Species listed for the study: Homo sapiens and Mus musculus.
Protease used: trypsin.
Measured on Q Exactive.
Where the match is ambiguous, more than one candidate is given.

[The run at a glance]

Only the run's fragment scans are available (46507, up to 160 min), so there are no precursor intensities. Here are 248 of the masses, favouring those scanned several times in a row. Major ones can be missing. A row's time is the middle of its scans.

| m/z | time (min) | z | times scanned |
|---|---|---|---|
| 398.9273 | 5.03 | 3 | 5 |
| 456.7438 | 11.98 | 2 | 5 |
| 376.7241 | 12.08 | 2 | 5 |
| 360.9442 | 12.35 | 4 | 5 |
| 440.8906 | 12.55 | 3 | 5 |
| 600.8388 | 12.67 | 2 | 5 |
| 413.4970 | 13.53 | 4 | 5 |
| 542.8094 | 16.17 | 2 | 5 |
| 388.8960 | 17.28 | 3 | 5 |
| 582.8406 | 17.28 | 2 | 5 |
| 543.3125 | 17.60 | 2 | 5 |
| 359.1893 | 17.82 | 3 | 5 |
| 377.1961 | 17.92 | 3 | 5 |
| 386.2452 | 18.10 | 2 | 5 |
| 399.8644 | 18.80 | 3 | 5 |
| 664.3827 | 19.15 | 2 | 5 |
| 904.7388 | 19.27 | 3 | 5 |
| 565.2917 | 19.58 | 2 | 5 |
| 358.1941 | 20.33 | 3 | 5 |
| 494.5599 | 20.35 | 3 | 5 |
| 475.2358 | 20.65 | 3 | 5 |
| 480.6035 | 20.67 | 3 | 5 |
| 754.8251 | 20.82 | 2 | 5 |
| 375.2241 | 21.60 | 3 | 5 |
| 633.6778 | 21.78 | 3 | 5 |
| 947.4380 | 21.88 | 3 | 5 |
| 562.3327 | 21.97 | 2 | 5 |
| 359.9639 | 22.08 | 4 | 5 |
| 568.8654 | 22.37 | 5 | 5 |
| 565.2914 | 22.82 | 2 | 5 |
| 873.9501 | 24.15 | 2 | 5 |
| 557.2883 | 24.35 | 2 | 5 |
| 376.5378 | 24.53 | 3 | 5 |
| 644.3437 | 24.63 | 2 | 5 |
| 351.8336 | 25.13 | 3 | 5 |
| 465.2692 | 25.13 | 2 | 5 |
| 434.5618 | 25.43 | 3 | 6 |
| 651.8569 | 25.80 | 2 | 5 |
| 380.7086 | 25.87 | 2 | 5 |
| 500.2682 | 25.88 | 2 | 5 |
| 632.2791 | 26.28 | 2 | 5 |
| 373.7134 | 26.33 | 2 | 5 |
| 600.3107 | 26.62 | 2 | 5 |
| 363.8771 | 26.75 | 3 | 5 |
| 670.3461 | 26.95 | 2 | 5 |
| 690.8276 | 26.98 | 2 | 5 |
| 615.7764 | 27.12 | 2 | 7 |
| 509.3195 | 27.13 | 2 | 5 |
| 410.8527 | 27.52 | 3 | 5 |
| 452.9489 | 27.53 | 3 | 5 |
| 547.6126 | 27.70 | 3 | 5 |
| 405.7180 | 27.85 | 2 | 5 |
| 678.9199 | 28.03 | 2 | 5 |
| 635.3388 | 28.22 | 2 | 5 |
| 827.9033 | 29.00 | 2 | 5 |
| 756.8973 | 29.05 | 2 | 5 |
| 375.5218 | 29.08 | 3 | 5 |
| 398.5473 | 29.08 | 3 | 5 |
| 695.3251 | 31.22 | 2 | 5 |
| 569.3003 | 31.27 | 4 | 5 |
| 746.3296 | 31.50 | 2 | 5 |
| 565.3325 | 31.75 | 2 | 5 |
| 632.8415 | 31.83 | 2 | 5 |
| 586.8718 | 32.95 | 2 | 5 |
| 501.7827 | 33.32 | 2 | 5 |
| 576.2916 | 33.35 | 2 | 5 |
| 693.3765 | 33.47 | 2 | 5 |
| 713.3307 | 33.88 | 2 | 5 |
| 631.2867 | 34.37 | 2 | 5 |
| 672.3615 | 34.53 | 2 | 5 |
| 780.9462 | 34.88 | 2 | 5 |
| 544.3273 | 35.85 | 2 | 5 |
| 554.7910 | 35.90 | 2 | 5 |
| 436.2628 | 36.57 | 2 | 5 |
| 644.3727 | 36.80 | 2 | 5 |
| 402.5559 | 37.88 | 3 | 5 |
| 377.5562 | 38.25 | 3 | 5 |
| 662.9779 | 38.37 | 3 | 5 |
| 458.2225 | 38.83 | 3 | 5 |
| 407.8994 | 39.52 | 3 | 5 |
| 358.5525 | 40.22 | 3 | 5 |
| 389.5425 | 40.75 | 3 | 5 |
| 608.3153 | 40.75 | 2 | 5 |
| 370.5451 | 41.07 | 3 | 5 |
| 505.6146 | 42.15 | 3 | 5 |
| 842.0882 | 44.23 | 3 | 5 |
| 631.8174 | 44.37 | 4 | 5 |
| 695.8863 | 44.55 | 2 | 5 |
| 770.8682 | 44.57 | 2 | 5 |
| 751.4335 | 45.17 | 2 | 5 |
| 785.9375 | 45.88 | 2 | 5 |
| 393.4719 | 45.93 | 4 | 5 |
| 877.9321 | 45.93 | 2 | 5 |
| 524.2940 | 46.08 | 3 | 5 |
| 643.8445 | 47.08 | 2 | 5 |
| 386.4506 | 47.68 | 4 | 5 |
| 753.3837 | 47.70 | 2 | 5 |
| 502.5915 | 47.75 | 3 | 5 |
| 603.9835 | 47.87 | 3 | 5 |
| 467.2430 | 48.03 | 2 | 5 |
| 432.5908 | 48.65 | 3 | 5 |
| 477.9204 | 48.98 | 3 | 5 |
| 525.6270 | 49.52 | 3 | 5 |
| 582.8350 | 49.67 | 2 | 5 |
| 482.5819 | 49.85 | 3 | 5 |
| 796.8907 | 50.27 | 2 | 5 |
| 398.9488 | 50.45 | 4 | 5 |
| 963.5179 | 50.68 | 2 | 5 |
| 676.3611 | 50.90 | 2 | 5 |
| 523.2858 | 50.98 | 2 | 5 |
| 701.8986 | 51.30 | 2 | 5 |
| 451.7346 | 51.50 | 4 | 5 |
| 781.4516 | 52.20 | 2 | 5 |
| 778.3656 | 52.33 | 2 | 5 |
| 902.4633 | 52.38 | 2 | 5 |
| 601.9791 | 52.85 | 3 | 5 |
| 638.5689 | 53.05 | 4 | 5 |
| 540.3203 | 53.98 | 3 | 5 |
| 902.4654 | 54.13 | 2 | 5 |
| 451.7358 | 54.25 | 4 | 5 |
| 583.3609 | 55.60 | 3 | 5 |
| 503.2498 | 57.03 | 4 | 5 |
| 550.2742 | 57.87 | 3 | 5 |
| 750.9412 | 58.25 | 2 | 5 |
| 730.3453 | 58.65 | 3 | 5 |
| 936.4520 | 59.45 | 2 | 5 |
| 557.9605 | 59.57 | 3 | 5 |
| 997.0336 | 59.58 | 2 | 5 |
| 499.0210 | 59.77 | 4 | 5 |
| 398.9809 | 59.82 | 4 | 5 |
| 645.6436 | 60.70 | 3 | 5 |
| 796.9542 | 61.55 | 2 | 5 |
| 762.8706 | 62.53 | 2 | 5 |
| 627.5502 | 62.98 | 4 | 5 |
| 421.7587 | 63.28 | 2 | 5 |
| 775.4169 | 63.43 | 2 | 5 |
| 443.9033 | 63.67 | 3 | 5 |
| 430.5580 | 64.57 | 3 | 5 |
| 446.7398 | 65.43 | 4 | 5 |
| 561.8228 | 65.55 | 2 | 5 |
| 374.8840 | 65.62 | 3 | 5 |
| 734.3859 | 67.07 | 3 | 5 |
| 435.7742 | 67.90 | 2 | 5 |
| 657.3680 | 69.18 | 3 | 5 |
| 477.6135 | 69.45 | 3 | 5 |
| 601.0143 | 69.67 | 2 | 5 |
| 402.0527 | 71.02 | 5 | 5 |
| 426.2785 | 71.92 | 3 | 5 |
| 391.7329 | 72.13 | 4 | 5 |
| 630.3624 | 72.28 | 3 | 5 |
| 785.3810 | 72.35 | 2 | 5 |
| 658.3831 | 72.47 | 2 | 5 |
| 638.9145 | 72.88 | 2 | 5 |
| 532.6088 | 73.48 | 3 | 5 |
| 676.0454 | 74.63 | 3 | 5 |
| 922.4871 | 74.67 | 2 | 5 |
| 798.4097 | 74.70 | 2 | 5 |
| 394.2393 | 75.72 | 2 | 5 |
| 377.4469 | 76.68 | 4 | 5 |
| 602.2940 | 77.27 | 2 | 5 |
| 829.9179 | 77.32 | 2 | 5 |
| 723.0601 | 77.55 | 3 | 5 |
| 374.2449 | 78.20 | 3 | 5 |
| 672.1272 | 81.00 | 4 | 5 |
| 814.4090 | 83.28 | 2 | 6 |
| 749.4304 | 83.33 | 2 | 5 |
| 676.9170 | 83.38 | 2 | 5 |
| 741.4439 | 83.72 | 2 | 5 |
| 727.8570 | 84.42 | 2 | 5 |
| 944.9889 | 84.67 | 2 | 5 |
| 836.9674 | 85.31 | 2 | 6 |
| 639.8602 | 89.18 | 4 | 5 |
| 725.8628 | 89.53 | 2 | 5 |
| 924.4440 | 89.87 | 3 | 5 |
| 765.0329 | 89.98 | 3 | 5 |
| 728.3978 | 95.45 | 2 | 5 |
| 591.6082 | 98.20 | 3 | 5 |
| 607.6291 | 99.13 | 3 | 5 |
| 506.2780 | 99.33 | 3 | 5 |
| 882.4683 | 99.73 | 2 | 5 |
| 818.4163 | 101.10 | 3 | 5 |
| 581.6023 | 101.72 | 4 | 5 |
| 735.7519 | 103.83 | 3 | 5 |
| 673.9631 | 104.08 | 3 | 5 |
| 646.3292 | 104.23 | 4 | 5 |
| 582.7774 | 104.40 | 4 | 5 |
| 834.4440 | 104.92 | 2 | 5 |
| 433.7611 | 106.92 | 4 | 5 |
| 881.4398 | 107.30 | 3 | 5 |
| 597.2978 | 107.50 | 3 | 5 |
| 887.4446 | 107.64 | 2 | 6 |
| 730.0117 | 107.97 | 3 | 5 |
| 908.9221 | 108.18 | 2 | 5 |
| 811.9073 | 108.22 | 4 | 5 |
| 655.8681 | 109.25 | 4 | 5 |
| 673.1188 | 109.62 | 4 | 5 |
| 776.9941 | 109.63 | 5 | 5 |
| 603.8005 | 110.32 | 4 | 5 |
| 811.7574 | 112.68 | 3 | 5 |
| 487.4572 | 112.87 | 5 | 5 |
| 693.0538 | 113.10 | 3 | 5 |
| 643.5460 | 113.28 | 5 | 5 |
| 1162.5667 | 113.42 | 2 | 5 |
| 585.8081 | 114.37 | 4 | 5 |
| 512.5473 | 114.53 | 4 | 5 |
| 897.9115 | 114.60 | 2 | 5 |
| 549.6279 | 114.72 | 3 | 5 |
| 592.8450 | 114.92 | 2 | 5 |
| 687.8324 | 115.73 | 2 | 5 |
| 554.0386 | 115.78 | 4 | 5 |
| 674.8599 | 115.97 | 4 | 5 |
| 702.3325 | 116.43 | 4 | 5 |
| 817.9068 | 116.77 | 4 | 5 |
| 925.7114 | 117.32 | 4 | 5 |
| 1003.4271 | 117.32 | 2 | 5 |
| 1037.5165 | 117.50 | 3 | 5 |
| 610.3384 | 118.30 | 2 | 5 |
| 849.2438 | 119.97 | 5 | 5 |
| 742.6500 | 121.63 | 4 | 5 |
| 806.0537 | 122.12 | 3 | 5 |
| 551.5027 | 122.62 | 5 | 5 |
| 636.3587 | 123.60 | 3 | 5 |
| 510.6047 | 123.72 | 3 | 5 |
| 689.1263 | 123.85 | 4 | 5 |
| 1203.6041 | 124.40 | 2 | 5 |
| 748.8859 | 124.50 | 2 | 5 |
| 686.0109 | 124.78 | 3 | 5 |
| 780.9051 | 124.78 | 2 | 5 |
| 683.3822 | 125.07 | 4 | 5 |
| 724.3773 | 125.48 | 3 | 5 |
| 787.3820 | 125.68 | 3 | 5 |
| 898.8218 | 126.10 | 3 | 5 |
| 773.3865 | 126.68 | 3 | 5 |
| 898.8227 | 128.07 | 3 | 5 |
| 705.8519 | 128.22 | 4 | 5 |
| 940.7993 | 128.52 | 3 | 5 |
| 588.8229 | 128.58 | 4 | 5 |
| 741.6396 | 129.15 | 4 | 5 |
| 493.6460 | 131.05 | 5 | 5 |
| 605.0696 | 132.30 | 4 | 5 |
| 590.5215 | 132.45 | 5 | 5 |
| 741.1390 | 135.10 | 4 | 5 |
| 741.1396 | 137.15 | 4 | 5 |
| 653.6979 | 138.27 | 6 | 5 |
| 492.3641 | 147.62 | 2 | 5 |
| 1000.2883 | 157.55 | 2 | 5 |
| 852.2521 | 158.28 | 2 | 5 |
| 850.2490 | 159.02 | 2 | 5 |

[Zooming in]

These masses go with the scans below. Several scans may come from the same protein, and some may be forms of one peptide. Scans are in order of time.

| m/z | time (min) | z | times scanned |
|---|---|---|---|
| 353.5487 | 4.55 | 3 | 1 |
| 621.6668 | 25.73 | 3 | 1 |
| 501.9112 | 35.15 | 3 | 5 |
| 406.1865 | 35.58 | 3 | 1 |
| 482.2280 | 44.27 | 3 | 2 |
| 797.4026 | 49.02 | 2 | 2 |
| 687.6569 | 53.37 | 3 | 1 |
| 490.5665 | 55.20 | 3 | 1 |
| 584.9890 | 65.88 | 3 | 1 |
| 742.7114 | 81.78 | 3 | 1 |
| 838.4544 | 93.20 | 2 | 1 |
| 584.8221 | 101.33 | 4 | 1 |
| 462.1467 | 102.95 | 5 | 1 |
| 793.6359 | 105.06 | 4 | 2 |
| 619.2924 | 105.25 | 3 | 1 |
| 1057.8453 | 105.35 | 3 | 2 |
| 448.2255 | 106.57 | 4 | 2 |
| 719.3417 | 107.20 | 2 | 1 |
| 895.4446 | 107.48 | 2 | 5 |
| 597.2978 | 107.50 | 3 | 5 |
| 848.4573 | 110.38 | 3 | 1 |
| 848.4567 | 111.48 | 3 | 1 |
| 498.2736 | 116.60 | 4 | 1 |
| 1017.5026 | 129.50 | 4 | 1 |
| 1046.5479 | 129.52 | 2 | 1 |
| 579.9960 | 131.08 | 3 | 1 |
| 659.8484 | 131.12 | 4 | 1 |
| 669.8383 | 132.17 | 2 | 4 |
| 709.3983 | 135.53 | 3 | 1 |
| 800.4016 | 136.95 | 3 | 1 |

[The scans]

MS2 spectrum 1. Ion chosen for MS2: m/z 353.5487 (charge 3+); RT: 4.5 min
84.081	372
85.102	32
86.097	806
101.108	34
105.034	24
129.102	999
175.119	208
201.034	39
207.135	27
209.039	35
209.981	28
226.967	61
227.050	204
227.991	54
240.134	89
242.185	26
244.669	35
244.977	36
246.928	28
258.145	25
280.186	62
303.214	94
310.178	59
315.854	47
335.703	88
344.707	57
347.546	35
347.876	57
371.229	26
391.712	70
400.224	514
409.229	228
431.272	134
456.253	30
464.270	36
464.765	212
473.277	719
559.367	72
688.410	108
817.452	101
Call: LKEEKQKR [secure, 99%]
Annotated peaks: imm L/I = 86.097 | y7(2+) = 473.277 | y6-18(2+) = 400.224 | imm K-17 = 84.081 | y6(2+) = 409.229 | y7-17(2+) = 464.765 | y1 = 175.119 | y3 = 431.272 | y5 = 688.410 | y6 = 817.452 | y2 = 303.214 | internal-KE-18 = 240.134 | y5-18(2+) = 335.703 | y4 = 559.367 | y4(2+) = 280.186 | y5(2+) = 344.707 | precursor-17(3+) = 347.876 | y7(3+) = 315.854 | y7-18(2+) = 464.270 | precursor-18(3+) = 347.546 | imm K = 101.108 | b2 = 242.185 | b3 = 371.229 | internal-KE = 258.145

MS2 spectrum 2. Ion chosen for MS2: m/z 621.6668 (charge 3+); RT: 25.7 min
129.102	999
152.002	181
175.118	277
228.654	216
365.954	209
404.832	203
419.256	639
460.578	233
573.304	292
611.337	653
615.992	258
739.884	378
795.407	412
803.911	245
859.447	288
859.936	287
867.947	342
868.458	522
Call: KQQQEPTGEPSPKRPR [probable, 90%]
Annotated peaks: y11(2+) = 611.337 | y7(2+) = 419.256 | y14-17(2+) = 795.407 | y13(2+) = 739.884 | y15(2+) = 867.947 | y1 = 175.118 | precursor-17(3+) = 615.992 | y14(2+) = 803.911

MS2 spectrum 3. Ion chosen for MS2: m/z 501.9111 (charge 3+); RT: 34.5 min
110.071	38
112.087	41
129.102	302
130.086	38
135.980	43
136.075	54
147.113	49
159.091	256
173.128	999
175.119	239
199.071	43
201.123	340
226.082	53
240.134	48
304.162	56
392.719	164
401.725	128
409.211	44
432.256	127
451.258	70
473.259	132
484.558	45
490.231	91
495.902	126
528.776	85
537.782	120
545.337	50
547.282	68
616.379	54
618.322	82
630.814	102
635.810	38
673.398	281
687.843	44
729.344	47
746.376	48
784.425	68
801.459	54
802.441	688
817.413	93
Call: ENWEKAQADKER [secure, 99%]
Annotated peaks: imm W = 159.091 | y1 = 175.119 | y8(2+) = 473.259 | y3 = 432.256 | precursor-18(3+) = 495.902 | y9(2+) = 537.782 | y10(2+) = 630.814 | y7 = 817.413 | y9-18(2+) = 528.776 | y5 = 618.322 | y4 = 547.282 | y2 = 304.162 | b2-18 = 226.082 | y6 = 746.376 | y6-17 = 729.344 | y11(2+) = 687.843 | y7(2+) = 409.211 | imm R-17 = 112.087
Probable second peptide in the scan: TVEGALKER/2 at m/z 501.78, with b2 = 201.123 | y4 = 545.337 | y5 = 616.379 | y6 = 673.398 | y7 = 802.441

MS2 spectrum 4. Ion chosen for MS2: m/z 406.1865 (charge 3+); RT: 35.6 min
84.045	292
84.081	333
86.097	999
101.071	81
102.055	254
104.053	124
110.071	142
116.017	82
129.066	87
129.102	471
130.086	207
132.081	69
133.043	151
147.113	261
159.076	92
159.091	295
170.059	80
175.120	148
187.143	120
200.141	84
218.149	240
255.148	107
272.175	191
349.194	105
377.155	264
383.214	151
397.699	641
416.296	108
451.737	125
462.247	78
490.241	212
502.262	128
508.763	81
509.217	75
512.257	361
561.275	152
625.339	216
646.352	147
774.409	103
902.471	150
Call: EQHIAEC(cam)MAK [probable, 90%]
Annotated peaks: imm L/I = 86.097 | y1-18 = 129.102 | imm K-17 = 84.081 | imm E-18 = 84.045 | b3-18 = 377.155 | y1 = 147.113 | a1 = 102.055 | y2 = 218.149 | b4-18 = 490.241 | y1-17 = 130.086 | b5-18 = 561.275 | imm C(cam) = 133.043 | imm H = 110.071 | imm M = 104.053 | y3 = 349.194 | y2-18 = 200.141 | imm Q = 101.071 | y4 = 509.217
Probable second peptide in the scan: ITTGAQDDLRK/3 at m/z 406.55, with y3 = 416.296 | y5 = 646.352 | y6 = 774.409 | y8 = 902.471

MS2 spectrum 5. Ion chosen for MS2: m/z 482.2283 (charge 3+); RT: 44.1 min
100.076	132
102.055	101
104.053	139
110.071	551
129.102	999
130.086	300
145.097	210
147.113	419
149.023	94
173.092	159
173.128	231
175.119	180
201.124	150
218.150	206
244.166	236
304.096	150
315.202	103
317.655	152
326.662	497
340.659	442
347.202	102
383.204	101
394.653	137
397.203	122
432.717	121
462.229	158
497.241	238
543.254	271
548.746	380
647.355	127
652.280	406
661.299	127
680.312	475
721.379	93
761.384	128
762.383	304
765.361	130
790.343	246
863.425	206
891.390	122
Call: EREQHIAECMAK [secure, 99%]
Annotated peaks: y1-18 = 129.102 | imm H = 110.071 | b5 = 680.312 | b5(2+) = 340.659 | y1 = 147.113 | y6 = 652.280 | b9(2+) = 548.746 | y1-17 = 130.086 | b4 = 543.254 | b8(2+) = 497.241 | y2 = 218.150 | internal-AEC = 304.096 | y2-17 = 201.124 | imm M = 104.053 | y7 = 765.361 | b6(2+) = 397.203 | b7(2+) = 432.717 | a1 = 102.055

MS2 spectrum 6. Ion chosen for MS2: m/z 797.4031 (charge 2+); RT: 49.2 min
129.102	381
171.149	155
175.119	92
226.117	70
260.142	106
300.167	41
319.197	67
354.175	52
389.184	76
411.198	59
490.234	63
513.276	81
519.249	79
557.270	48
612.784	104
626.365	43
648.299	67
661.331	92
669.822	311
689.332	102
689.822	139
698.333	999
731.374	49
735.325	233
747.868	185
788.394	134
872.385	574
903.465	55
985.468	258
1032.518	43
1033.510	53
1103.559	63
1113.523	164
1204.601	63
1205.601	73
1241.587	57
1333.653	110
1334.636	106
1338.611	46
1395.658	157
Call: VVGPQQLHSETNER [secure, 99%]
Annotated peaks: y12(2+) = 698.333 | y7 = 872.385 | y11(2+) = 669.822 | y8 = 985.468 | y6 = 735.325 | y13(2+) = 747.868 | y9 = 1113.523 | y12 = 1395.658 | a2 = 171.149 | y12-17(2+) = 689.822 | precursor-18(2+) = 788.394 | y10-17(2+) = 612.784 | y12-18(2+) = 689.332 | y1 = 175.119 | y4 = 519.249 | internal-PQ = 226.117 | y5 = 648.299 | internal-GPQQ = 411.198 | y10 = 1241.587 | internal-PQQ = 354.175 | y9(2+) = 557.270
Probable second peptide in the scan: MKETAENYLGHTAK/2 at m/z 796.89, with b2 = 260.142 | y3 = 319.197 | b3 = 389.184 | b4 = 490.234 | y5 = 513.276 | y6 = 626.365 | y8 = 903.465 | y11 = 1204.601

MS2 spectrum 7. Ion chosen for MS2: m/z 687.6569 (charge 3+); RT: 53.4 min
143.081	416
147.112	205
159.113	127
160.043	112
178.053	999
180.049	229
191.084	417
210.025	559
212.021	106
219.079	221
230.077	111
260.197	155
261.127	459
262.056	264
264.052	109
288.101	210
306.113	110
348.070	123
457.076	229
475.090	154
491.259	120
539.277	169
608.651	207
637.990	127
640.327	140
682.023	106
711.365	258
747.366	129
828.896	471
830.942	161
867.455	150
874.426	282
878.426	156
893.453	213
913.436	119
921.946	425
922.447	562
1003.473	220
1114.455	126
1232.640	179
Call: SMSVYC(cam)TPNKPSRTSMSK [probable, 90%]
Annotated peaks: y16(2+)+i = 922.447 | y14(2+) = 828.896 | y16(2+) = 921.946 | a2 = 191.084 | b2 = 219.079 | y8 = 893.453 | b3-18 = 288.101 | y1 = 147.112 | y11 = 1232.640 | y15(2+) = 878.426 | y13(2+) = 747.366 | y16-17(2+) = 913.436 | b3 = 306.113

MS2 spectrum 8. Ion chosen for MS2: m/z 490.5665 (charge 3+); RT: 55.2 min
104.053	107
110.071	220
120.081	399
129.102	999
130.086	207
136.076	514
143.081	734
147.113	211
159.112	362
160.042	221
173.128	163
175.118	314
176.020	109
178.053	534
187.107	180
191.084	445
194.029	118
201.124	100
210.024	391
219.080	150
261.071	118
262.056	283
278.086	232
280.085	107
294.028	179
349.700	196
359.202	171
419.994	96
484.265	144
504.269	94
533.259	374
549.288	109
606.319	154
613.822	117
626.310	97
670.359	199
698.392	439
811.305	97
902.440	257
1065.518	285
Compared with scan 7, this peptide measures about 591.27 Da lighter. Recurring here: scan 7's b2. Shifted by that mass, divided by the ion's charge: scan 7's y14(2+) to 533.259 (y9(2+) here), y16(2+) to 626.310 (y11(2+) here).
Call: SMSVYCTPNKPSR [secure, 99%]
Annotated peaks: imm Y = 136.076 | a2 = 191.084 | y6 = 698.392 | y9(2+) = 533.259 | y1 = 175.118 | y9 = 1065.518 | y8 = 902.440 | y6(2+) = 349.700 | y3 = 359.202 | b2 = 219.080 | imm M = 104.053 | y11(2+) = 626.310

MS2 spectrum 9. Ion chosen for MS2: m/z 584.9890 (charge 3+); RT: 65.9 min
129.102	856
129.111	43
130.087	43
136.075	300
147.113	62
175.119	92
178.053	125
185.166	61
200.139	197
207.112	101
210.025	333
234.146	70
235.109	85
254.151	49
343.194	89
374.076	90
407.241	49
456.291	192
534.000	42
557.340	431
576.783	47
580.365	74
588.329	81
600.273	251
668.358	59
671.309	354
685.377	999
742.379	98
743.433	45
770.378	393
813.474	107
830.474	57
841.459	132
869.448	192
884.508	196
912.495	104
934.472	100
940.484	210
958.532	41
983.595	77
Call: RAEAGDAVVAKPGVWAR [secure, 99%]
Annotated peaks: y6 = 685.377 | b8 = 770.378 | b7 = 671.309 | b6 = 600.273 | b10 = 940.484 | internal-AK = 200.139 | y8 = 884.508 | b9 = 869.448 | a9 = 841.459 | y7 = 813.474 | a10 = 912.495 | a8 = 742.379 | y1 = 175.119 | y6(2+) = 343.194 | y5 = 588.329 | y6-17 = 668.358 | internal-PGV = 254.151 | y7(2+) = 407.241 | a1 = 129.111

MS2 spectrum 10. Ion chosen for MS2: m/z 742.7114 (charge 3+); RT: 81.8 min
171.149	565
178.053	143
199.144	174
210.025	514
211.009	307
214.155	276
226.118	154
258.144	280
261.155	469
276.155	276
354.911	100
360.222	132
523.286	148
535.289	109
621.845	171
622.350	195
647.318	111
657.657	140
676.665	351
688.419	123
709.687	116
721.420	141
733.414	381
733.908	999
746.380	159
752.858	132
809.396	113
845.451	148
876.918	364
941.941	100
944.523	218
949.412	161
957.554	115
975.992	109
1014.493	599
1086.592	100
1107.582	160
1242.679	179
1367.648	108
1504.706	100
Relative to scan 6, the neutral mass is about 632.32 Da heavier. Moved by the same mass, divided by the ion's charge: scan 6's y6 to 1367.648 (y11 here), y7 to 1504.706 (y12 here), y12(2+) to 1014.493 (y17(2+) here).
Call: VVGPQQLHSETNERLFDEK [probable, 90%]
Annotated peaks: y17(2+) = 1014.493 | a2 = 171.149 | y17(3+) = 676.665 | y2-18 = 258.144 | y2 = 276.155 | b2 = 199.144 | y16(3+) = 657.657 | y12(2+) = 752.858 | y18(3+) = 709.687 | y13(2+) = 809.396 | b17(2+) = 975.992 | y11 = 1367.648 | y12 = 1504.706
Probable second peptide in the scan: QIGVEHVVVYVNK/2 at m/z 742.41, with y2 = 261.155 | y3 = 360.222 | y4 = 523.286 | y8 = 957.554 | y9 = 1086.592 | y11 = 1242.679

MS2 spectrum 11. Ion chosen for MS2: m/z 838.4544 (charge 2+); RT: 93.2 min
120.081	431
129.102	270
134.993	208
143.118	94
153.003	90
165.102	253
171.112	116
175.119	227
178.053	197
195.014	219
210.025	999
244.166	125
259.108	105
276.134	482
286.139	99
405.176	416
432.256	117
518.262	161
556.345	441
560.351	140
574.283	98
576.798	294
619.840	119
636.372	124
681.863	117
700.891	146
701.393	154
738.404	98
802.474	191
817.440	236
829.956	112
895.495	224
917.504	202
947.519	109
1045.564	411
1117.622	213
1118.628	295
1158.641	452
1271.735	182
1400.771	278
Call: FQELLQDLEKKER [secure, 99%]
Annotated peaks: b2 = 276.134 | y9 = 1158.641 | imm F = 120.081 | b3 = 405.176 | y8 = 1045.564 | y11 = 1400.771 | y1 = 175.119 | y7 = 917.504 | y6 = 802.474 | y10 = 1271.735 | b4 = 518.262 | y11(2+)+i = 701.393 | y11(2+) = 700.891 | y4 = 560.351 | y10(2+) = 636.372 | y3 = 432.256 | b2-17 = 259.108

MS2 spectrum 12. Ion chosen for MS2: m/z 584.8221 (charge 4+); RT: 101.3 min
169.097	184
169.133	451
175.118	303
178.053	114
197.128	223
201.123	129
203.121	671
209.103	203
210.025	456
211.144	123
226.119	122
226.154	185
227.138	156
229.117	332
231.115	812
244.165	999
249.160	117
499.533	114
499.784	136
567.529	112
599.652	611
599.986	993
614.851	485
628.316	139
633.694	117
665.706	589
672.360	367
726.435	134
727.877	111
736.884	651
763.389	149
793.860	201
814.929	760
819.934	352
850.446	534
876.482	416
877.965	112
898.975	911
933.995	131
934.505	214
Call: VMIPVPAGVEDGQTVRMPVGKR [probable, 90%]
Annotated peaks: y17(3+)+i = 599.986 | y17(2+) = 898.975 | b2 = 231.115 | y15(2+) = 814.929 | a2 = 203.121 | y13(2+) = 736.884 | y17(3+) = 599.652 | y16(2+) = 850.446 | y11(2+) = 614.851 | internal-PV-28 = 169.133 | y12(2+) = 672.360 | internal-VE = 229.117 | y1 = 175.118 | internal-PV = 197.128 | internal-PA = 169.097 | internal-TV = 201.123 | internal-IP = 211.144 | internal-PAG = 226.119 | y13-18(2+) = 727.877

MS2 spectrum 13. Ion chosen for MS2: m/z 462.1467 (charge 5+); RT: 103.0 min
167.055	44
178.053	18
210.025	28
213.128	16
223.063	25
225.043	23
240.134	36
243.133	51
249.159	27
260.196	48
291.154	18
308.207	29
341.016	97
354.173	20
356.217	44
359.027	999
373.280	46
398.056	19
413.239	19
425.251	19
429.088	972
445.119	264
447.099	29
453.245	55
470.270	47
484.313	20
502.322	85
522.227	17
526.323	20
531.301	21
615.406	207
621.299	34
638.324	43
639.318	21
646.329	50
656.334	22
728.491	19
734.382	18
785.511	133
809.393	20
Call: unassigned

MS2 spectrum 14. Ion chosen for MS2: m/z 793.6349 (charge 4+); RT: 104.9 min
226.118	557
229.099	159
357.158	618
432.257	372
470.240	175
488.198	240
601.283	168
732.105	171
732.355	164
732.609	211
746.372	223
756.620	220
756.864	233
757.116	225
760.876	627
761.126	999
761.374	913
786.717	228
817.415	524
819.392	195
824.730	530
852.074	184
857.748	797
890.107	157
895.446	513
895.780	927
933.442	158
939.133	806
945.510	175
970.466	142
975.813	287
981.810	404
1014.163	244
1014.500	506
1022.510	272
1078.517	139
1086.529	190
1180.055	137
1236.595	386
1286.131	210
Against scan 3, this peptide measures about 1667.80 Da heavier. The peaks in common include that scan's y3, y6 and y7.
Call: MPQMIVNWQQQQRENWEKAQADKER [secure, 99%]
Annotated peaks: y24(4+)+i = 761.126 | y21(3+)+i = 895.780 | y24(4+)+2i = 761.374 | y22(3+) = 939.133 | y20(3+) = 857.748 | y24(4+) = 760.876 | b3 = 357.158 | internal-PQ = 226.118 | y19(3+) = 824.730 | y7 = 817.415 | y21(3+) = 895.446 | y24(3+)+i = 1014.500 | y23(3+) = 981.810 | y19(2+) = 1236.595 | y3 = 432.257 | y16(2+) = 1022.510 | y24(3+) = 1014.163 | b4 = 488.198 | y18(3+) = 786.717 | y6 = 746.372 | y20(2+) = 1286.131 | y17(2+) = 1086.529 | b20(3+) = 852.074 | y8 = 945.510 | internal-PQMI = 470.240 | b5 = 601.283 | b2 = 229.099

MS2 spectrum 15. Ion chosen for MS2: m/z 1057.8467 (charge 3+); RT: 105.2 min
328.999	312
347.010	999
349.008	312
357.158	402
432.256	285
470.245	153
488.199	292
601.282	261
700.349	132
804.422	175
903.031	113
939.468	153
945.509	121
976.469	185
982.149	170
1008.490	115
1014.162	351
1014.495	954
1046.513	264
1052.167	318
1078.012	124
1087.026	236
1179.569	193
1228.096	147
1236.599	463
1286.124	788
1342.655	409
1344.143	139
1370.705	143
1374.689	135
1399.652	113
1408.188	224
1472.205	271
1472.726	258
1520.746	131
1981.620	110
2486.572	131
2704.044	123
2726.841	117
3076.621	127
Same neutral mass as scan 14, at another charge and at about the same time. Recurring here: scan 14's b3, b4, b5, y3, y8, y19(2+), y20(2+) and y24(3+).
Call: MPQMIVNWQQQQRENWEKAQADKER [probable, 90%]
Annotated peaks: y24(3+)+i = 1014.495 | y20(2+) = 1286.124 | y19(2+) = 1236.599 | y21(2+) = 1342.655 | b3 = 357.158 | y24(3+) = 1014.162 | precursor-17(3+) = 1052.167 | b4 = 488.199 | y3 = 432.256 | y23(2+) = 1472.205 | b5 = 601.282 | y22(2+) = 1408.188 | y18(2+) = 1179.569 | internal-PQMI = 470.245 | y11 = 1374.689 | b6 = 700.349 | y24(2+) = 1520.746 | y17-17(2+) = 1078.012 | y8 = 945.509

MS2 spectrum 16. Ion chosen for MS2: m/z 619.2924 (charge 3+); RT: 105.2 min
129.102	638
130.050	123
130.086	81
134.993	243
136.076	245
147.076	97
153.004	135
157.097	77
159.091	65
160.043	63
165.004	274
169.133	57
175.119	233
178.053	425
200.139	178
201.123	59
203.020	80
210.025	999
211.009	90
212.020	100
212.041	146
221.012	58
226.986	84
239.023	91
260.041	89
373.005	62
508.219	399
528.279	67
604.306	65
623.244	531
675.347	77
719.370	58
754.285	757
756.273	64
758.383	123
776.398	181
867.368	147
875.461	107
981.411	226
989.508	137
Call: GVNKEFTVNIMDTCER [secure, 99%]
Annotated peaks: y6 = 754.285 | a2 = 129.102 | y5 = 623.244 | y4 = 508.219 | y1 = 175.119 | y8 = 981.411 | b7 = 776.398 | y7 = 867.368 | b9 = 989.508 | b7-18 = 758.383 | b8 = 875.461 | b6 = 675.347 | b2 = 157.097 | b5 = 528.279 | internal-TV = 201.123

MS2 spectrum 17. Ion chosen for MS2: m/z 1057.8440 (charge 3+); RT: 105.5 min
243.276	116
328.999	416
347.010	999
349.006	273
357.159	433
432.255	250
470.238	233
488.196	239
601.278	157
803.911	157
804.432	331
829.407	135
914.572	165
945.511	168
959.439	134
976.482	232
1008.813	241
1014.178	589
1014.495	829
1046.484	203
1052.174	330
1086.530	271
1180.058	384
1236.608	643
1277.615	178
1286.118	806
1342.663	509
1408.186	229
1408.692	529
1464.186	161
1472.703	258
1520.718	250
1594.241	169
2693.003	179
The same neutral mass as scan 14, in a different charge state. Recurring here: that scan's b3, b4, b5, y3, y8, y17(2+), y19(2+) and y20(2+).
Call: MPQMIVNWQQQQRENWEKAQADKER [probable, 90%]
Annotated peaks: y20(2+) = 1286.118 | y19(2+) = 1236.608 | y22(2+)+i = 1408.692 | y21(2+) = 1342.663 | b3 = 357.159 | precursor-17(3+) = 1052.174 | y17(2+) = 1086.530 | y3 = 432.255 | y24(2+) = 1520.718 | b4 = 488.196 | y22(2+) = 1408.186 | b20(2+) = 1277.615 | y8 = 945.511 | b5 = 601.278

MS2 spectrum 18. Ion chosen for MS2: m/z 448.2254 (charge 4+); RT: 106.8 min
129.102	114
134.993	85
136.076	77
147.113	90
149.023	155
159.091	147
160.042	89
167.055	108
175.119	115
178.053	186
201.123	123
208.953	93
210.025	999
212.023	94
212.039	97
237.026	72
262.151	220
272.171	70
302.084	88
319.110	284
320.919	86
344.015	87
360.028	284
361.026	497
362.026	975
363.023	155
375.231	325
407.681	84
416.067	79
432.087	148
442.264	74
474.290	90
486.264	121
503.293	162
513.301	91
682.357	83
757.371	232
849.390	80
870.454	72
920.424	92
Call: ALEKQNNAYNMHSIR via the M+1 peak [favoured, 70%] / EDGLKYYRMMQTVR [outside chance, 10%]
Another sequence also explains some of the peaks.
Annotated peaks under the best match: y3 = 375.231 | y6 = 757.371 | y1 = 175.119 | y7 = 920.424 | imm Y = 136.076 | b4 = 442.264

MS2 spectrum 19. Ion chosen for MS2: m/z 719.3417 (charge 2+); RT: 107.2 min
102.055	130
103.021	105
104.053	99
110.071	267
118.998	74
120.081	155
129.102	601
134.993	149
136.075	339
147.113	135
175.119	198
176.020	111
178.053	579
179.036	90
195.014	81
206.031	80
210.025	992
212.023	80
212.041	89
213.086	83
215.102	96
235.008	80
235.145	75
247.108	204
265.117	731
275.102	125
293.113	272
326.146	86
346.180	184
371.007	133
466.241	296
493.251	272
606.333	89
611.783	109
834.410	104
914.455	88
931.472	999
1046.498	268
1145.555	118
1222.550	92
Call: EYVDPNNIFGNR [secure, 99%]
Annotated peaks: y8 = 931.472 | a2 = 265.117 | imm Y = 136.075 | y8(2+) = 466.241 | b2 = 293.113 | y4 = 493.251 | y9 = 1046.498 | y1 = 175.119 | y3 = 346.180 | imm F = 120.081 | a1 = 102.055 | b2-18 = 275.102 | y10 = 1145.555 | y7 = 834.410 | internal-VD = 215.102 | y5 = 606.333 | y8-17 = 914.455 | internal-PNN = 326.146 | internal-DP = 213.086

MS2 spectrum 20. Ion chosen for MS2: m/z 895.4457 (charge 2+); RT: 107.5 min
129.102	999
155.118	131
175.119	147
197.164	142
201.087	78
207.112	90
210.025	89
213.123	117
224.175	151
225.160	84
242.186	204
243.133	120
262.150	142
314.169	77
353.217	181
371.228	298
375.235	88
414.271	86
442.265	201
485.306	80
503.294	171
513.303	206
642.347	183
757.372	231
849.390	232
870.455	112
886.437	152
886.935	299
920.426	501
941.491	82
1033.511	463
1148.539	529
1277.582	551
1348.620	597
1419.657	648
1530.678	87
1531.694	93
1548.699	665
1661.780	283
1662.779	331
Call: ALEKQNNAYNMHSIR via the M+1 peak [probable, 85%]
Annotated peaks: b11 = 1277.582 | y7 = 920.426 | precursor-17(2+)+i = 886.935 | y6 = 757.372 | b4 = 442.265 | precursor-17(2+) = 886.437 | y1 = 175.119 | y3 = 375.235 | a4 = 414.271 | b3 = 314.169

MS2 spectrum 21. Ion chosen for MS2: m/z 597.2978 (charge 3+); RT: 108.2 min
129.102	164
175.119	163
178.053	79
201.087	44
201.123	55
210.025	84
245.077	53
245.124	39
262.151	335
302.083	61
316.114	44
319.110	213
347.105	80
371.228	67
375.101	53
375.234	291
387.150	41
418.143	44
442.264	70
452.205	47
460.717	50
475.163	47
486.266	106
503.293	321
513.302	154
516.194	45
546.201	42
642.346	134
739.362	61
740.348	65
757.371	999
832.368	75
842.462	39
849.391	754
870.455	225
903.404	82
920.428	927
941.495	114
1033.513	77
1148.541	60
Call: ALEKQNNAYNMHSIR via the M+1 peak [favoured, 75%] / EDGLKYYRMMQTVR [outside chance, 10%]
Another sequence also explains some of the peaks.
Annotated peaks under the best match: y6 = 757.371 | y7 = 920.428 | y3 = 375.234 | y1 = 175.119 | y7-17 = 903.404 | b4 = 442.264 | internal-LEK = 371.228 | y6-17 = 740.348 | y6-18 = 739.362 | internal-SI = 201.123 | y7(2+) = 460.717 | y7-17(2+) = 452.205

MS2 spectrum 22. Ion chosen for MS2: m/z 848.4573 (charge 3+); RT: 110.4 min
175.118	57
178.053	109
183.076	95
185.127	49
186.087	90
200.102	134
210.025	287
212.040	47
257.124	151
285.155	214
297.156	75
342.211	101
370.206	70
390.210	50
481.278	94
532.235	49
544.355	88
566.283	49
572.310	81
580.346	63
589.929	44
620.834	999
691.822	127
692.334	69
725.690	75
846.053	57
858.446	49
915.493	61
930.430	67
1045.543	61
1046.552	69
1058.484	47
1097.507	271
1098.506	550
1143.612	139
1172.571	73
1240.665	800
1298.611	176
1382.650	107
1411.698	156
Call: AQGLYETINVTIPPGTQTDQKIR [probable, 90%]
Annotated peaks: y11(2+) = 620.834 | y11 = 1240.665 | b3 = 257.124 | y10 = 1143.612 | b2 = 200.102 | a4 = 342.211 | b2-17 = 183.076 | internal-QG = 186.087 | y4 = 544.355 | y10(2+) = 572.310 | b4 = 370.206 | y9 = 1046.552 | y1 = 175.118

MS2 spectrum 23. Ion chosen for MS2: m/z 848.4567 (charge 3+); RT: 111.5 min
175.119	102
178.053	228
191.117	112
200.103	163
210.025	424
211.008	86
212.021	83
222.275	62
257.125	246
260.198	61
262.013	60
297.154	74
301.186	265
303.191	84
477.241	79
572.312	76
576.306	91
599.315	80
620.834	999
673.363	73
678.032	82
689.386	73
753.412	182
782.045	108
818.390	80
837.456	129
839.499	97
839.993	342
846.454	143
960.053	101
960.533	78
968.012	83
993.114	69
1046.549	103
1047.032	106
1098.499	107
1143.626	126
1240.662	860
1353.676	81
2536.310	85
Same precursor as scan 22. The peaks in common include scan 22's b2, b3, y1, y9, y10, y10(2+), y11 and y11(2+).
Call: AQGLYETINVTIPPGTQTDQKIR [probable, 90%]
Annotated peaks: y11(2+) = 620.834 | y11 = 1240.662 | b3 = 257.125 | b2 = 200.103 | y10 = 1143.626 | y9 = 1046.549 | y1 = 175.119 | y10(2+) = 572.312

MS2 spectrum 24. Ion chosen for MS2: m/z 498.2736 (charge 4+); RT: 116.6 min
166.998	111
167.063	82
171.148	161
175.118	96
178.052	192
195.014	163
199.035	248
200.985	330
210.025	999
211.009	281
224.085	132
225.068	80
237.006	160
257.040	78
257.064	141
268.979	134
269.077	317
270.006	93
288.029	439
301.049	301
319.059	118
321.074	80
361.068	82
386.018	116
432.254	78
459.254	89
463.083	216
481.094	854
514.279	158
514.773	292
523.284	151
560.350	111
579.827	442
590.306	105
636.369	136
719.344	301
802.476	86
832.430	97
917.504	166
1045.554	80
Compared with scan 11, this peptide measures about 314.17 Da heavier. The peaks in common include that scan's y1, y3, y4, y6, y7, y8 and y10(2+). Shifted by that mass: scan 11's b2 to 590.306 (b5 here), b3 to 719.344 (b6 here), b4 to 832.430 (b7 here).
Call: SARFQELLQDLEKKER [secure, 99%]
Annotated peaks: y9(2+) = 579.827 | b6 = 719.344 | y8-17(2+) = 514.773 | y7 = 917.504 | y8-18(2+) = 514.279 | y8(2+) = 523.284 | y10(2+) = 636.369 | y4 = 560.350 | b5 = 590.306 | b7 = 832.430 | y1 = 175.118 | y7(2+) = 459.254 | y6 = 802.476 | y8 = 1045.554 | y3 = 432.254

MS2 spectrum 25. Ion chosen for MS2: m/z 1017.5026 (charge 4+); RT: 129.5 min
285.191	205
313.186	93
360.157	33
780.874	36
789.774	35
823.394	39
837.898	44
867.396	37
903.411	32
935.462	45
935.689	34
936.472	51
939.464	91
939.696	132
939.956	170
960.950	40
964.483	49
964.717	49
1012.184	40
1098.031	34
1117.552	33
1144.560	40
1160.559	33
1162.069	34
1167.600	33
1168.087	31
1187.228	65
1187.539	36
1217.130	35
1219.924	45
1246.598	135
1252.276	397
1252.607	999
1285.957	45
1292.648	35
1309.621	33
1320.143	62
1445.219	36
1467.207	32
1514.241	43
Call: AAAVPVEFQEHHLSEVQNMASEEKLEQVLSSMKENK [uncertain, 60%]
Annotated peaks: y32(3+)+i = 1252.607 | y32(3+) = 1252.276 | a4 = 285.191 | b4 = 313.186 | y8 = 936.472 | y31(3+) = 1219.924 | y7 = 823.394 | y11 = 1292.648 | y19(2+) = 1098.031 | y20(2+) = 1162.069

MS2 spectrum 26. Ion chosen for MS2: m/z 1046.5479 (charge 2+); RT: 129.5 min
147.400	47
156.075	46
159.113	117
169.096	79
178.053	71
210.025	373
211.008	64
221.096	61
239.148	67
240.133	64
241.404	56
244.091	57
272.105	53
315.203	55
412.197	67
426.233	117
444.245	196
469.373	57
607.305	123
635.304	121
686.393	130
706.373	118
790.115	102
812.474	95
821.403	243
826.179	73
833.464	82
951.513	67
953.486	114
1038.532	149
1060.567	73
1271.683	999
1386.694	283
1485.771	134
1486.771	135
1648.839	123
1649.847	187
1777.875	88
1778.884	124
Call: SVKEYVDPNNIFGNRNLL [probable, 90%]
Annotated peaks: y11 = 1271.683 | y12 = 1386.694 | b7 = 821.403 | b4 = 444.245 | y14+i = 1649.847 | y13+i = 1486.771 | y13 = 1485.771 | y6 = 686.393 | y15+i = 1778.884 | b5 = 607.305 | y14 = 1648.839 | b6 = 706.373 | b4-18 = 426.233 | a2 = 159.113 | y16(2+) = 953.486 | y15 = 1777.875 | y7 = 833.464 | b2-18 = 169.096 | b3 = 315.203

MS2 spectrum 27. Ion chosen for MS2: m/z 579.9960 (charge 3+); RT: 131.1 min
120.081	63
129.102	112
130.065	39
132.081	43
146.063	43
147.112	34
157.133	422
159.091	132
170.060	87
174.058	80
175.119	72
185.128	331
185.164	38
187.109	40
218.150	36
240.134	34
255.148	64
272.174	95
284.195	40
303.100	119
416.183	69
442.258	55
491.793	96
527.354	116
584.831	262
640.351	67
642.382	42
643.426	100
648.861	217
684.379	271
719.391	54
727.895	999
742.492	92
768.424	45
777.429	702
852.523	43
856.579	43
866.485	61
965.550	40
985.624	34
Call: ALVSAQWVAEALRAPR [secure, 99%]
Annotated peaks: y13(2+) = 727.895 | y14(2+) = 777.429 | a2 = 157.133 | b2 = 185.128 | y12(2+) = 684.379 | y10(2+) = 584.831 | y11(2+) = 648.861 | imm W = 159.091 | y9(2+) = 491.793 | y2 = 272.174 | y1 = 175.119 | y11-17(2+) = 640.351 | y2-17 = 255.148 | y8-17 = 866.485 | y14-18(2+) = 768.424 | internal-VS = 187.109 | b3 = 284.195 | y9-17 = 965.550

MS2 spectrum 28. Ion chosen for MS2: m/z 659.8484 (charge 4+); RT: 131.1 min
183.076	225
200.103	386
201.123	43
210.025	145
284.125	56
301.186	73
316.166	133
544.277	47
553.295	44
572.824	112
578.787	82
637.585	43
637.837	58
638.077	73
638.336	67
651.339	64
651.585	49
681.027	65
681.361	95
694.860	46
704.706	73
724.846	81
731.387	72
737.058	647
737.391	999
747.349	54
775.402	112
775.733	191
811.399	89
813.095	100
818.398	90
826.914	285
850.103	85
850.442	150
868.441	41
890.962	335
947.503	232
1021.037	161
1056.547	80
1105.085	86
Call: AQLDPAFIKTYEDIKENLESRR [probable, 90%]
Annotated peaks: y18(3+)+i = 737.391 | y18(3+) = 737.058 | b2 = 200.103 | y14(2+) = 890.962 | y13(2+) = 826.914 | y15(2+) = 947.503 | b2-17 = 183.076 | y19(3+)+i = 775.733 | y16(2+) = 1021.037 | internal-PAF = 316.166 | y9(2+) = 572.824 | y19(3+) = 775.402 | y20(3+) = 813.095 | y16(3+)+i = 681.361 | y13-17(2+) = 818.398 | y18(2+) = 1105.085 | y17(2+) = 1056.547 | y17(3+) = 704.706 | y16(3+) = 681.027 | internal-DPA = 284.125 | y11(2+) = 694.860

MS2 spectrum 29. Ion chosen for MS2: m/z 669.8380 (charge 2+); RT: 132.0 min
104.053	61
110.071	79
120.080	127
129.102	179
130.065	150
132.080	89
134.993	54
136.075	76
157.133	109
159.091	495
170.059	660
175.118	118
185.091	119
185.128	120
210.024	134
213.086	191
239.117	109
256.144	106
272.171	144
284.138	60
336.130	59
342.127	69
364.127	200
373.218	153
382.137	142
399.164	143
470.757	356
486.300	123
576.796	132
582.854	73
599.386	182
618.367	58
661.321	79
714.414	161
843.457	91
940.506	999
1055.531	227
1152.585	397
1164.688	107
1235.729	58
Call: WPDPEDLLTPR [secure, 99%]
Annotated peaks: y8 = 940.506 | imm W = 159.091 | y10 = 1152.585 | y8(2+) = 470.757 | y9 = 1055.531 | internal-PD = 213.086 | y5 = 599.386 | y6 = 714.414 | y3 = 373.218 | y2 = 272.171 | b3 = 399.164 | y10(2+) = 576.796 | y4 = 486.300 | internal-PD-28 = 185.091 | y1 = 175.118 | a2 = 256.144 | y7 = 843.457 | precursor-17(2+) = 661.321 | internal-DPE = 342.127 | b2 = 284.138

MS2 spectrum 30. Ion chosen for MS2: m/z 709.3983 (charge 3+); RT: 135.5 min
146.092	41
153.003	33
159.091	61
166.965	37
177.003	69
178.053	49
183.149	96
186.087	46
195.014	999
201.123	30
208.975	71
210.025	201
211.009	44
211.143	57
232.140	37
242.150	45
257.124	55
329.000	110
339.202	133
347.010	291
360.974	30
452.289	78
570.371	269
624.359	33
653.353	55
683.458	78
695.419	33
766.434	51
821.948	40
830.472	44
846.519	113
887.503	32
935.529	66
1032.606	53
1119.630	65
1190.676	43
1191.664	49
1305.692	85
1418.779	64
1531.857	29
Call: AGQPLQLLDASWYLPKLGR [secure, 99%]
Annotated peaks: y5 = 570.371 | internal-QPL = 339.202 | y7 = 846.519 | y11 = 1305.692 | internal-PLQL = 452.289 | y6 = 683.458 | y16(2+) = 935.529 | y9 = 1119.630 | y12 = 1418.779 | imm W = 159.091 | y11(2+) = 653.353 | b3 = 257.124 | y8 = 1032.606 | y13(2+) = 766.434 | y14(2+) = 830.472 | y10 = 1190.676 | y14-17(2+) = 821.948 | y2 = 232.140 | y13 = 1531.857

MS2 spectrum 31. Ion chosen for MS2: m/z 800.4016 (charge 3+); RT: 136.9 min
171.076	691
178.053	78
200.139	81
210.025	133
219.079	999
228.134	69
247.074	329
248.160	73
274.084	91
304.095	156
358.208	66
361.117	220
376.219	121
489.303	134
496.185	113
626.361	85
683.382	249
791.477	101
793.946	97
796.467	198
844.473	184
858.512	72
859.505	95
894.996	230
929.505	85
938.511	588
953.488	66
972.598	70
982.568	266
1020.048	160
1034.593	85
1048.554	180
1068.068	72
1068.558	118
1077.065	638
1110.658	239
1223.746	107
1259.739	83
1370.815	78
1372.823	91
Call: DMGGYSTTTDFIKSVIGHLQTK [secure, 99%]
Annotated peaks: a2 = 219.079 | y20(2+) = 1077.065 | y17(2+) = 938.511 | b2 = 247.074 | y9 = 982.568 | y6 = 683.382 | y10 = 1110.658 | y16(2+) = 894.996 | b4 = 361.117 | y7 = 796.467 | y15(2+) = 844.473 | y19(2+) = 1048.554 | y18(2+) = 1020.048 | b3 = 304.095 | y4 = 489.303 | y3 = 376.219 | y20-17(2+) = 1068.558 | y11 = 1223.746 | y14(2+) = 793.946 | y5 = 626.361 | y17-18(2+) = 929.505 | y12 = 1370.815 | y2 = 248.160 | y20-18(2+) = 1068.068 | y3-18 = 358.208

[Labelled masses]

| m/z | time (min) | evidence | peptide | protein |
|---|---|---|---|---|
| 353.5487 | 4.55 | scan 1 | LKEEKQKR | GADD45GIP1 |
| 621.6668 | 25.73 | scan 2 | KQQQEPTGEPSPKRPR | HMGA2 |
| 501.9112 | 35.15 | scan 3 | ENWEKAQADKER | GADD45GIP1 |
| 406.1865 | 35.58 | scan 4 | EQHIAEC(cam)MAK | GADD45GIP1 |
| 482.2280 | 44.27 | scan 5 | EREQHIAECMAK | GADD45GIP1 |
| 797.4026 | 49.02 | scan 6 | VVGPQQLHSETNER | TIMM29 |
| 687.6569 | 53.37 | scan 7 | SMSVYC(cam)TPNKPSRTSMSK | ATP2A2 |
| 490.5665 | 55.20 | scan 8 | SMSVYCTPNKPSR | ATP2A2 |
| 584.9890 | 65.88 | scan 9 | RAEAGDAVVAKPGVWAR | TIMM29 |
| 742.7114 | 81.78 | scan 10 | VVGPQQLHSETNERLFDEK | TIMM29 |
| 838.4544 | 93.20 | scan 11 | FQELLQDLEKKER | GADD45GIP1 |
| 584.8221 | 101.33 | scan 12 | VMIPVPAGVEDGQTVRMPVGKR | DNAJA3 |
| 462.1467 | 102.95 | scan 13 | unknown | - |
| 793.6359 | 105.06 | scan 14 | MPQMIVNWQQQQRENWEKAQADKER | GADD45GIP1 |
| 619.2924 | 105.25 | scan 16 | GVNKEFTVNIMDTCER | DNAJA3 |
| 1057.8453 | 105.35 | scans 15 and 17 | MPQMIVNWQQQQRENWEKAQADKER | GADD45GIP1 |
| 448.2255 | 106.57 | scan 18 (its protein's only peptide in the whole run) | ALEKQNNAYNMHSIR via the M+1 peak (uncertain) | Ppp2r5a, if the peptide is right (rests on one peptide) |
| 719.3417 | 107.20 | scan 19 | EYVDPNNIFGNR | AGPS |
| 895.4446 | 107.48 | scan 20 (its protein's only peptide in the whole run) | ALEKQNNAYNMHSIR via the M+1 peak | Ppp2r5a (rests on one peptide) |
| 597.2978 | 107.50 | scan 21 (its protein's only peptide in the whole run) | ALEKQNNAYNMHSIR via the M+1 peak (uncertain) | Ppp2r5a, if the peptide is right (rests on one peptide) |
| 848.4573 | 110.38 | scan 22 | AQGLYETINVTIPPGTQTDQKIR | DNAJA3 |
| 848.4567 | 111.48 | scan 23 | AQGLYETINVTIPPGTQTDQKIR | DNAJA3 |
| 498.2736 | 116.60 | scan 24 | SARFQELLQDLEKKER | GADD45GIP1 |
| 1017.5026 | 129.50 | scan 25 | AAAVPVEFQEHHLSEVQNMASEEKLEQVLSSMKENK (uncertain) | IDH3B, if the peptide is right |
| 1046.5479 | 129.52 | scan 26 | SVKEYVDPNNIFGNRNLL | AGPS |
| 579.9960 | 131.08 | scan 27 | ALVSAQWVAEALRAPR | MPST |
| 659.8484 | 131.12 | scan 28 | AQLDPAFIKTYEDIKENLESRR | MPST |
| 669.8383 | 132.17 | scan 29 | WPDPEDLLTPR | GADD45GIP1 |
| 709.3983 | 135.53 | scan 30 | AGQPLQLLDASWYLPKLGR | MPST |
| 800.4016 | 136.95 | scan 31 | DMGGYSTTTDFIKSVIGHLQTK | IDH3B |

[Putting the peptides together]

- Scans 1, 3, 4, 5, 11, 14, 15, 17, 24 and 29: 8 peptides of Large ribosomal subunit protein mL64 (GADD45GIP1, Q8TAE8). These scans cover residues 39-49, 116-152, 172-187 and 190-197 of its 222 residues.
- Scans 6, 9 and 10: 3 peptides of Mitochondrial import inner membrane translocase subunit Tim29 (TIMM29, Q9BSF4). These scans cover residues 14-30 and 198-216 of its 260 residues.
- Scans 7 and 8: 2 peptides of Sarcoplasmic/endoplasmic reticulum calcium ATPase 2 (ATP2A2, P16615). These scans cover residues 493-510 of its 1042 residues.
- Scans 12, 16, 22 and 23: 3 peptides of DnaJ homolog subfamily A member 3, mitochondrial (DNAJA3, Q96EY1). These scans cover residues 223-238, 304-325 and 365-387 of its 480 residues.
- Scans 19 and 26: 2 peptides of Alkyldihydroxyacetonephosphate synthase, peroxisomal (AGPS, O00116). These scans cover residues 641-658 of its 658 residues.
- Scans 27, 28 and 30: 3 peptides of 3-mercaptopyruvate sulfurtransferase (MPST, P25325). These scans cover residues 9-43 and 156-177 of its 297 residues.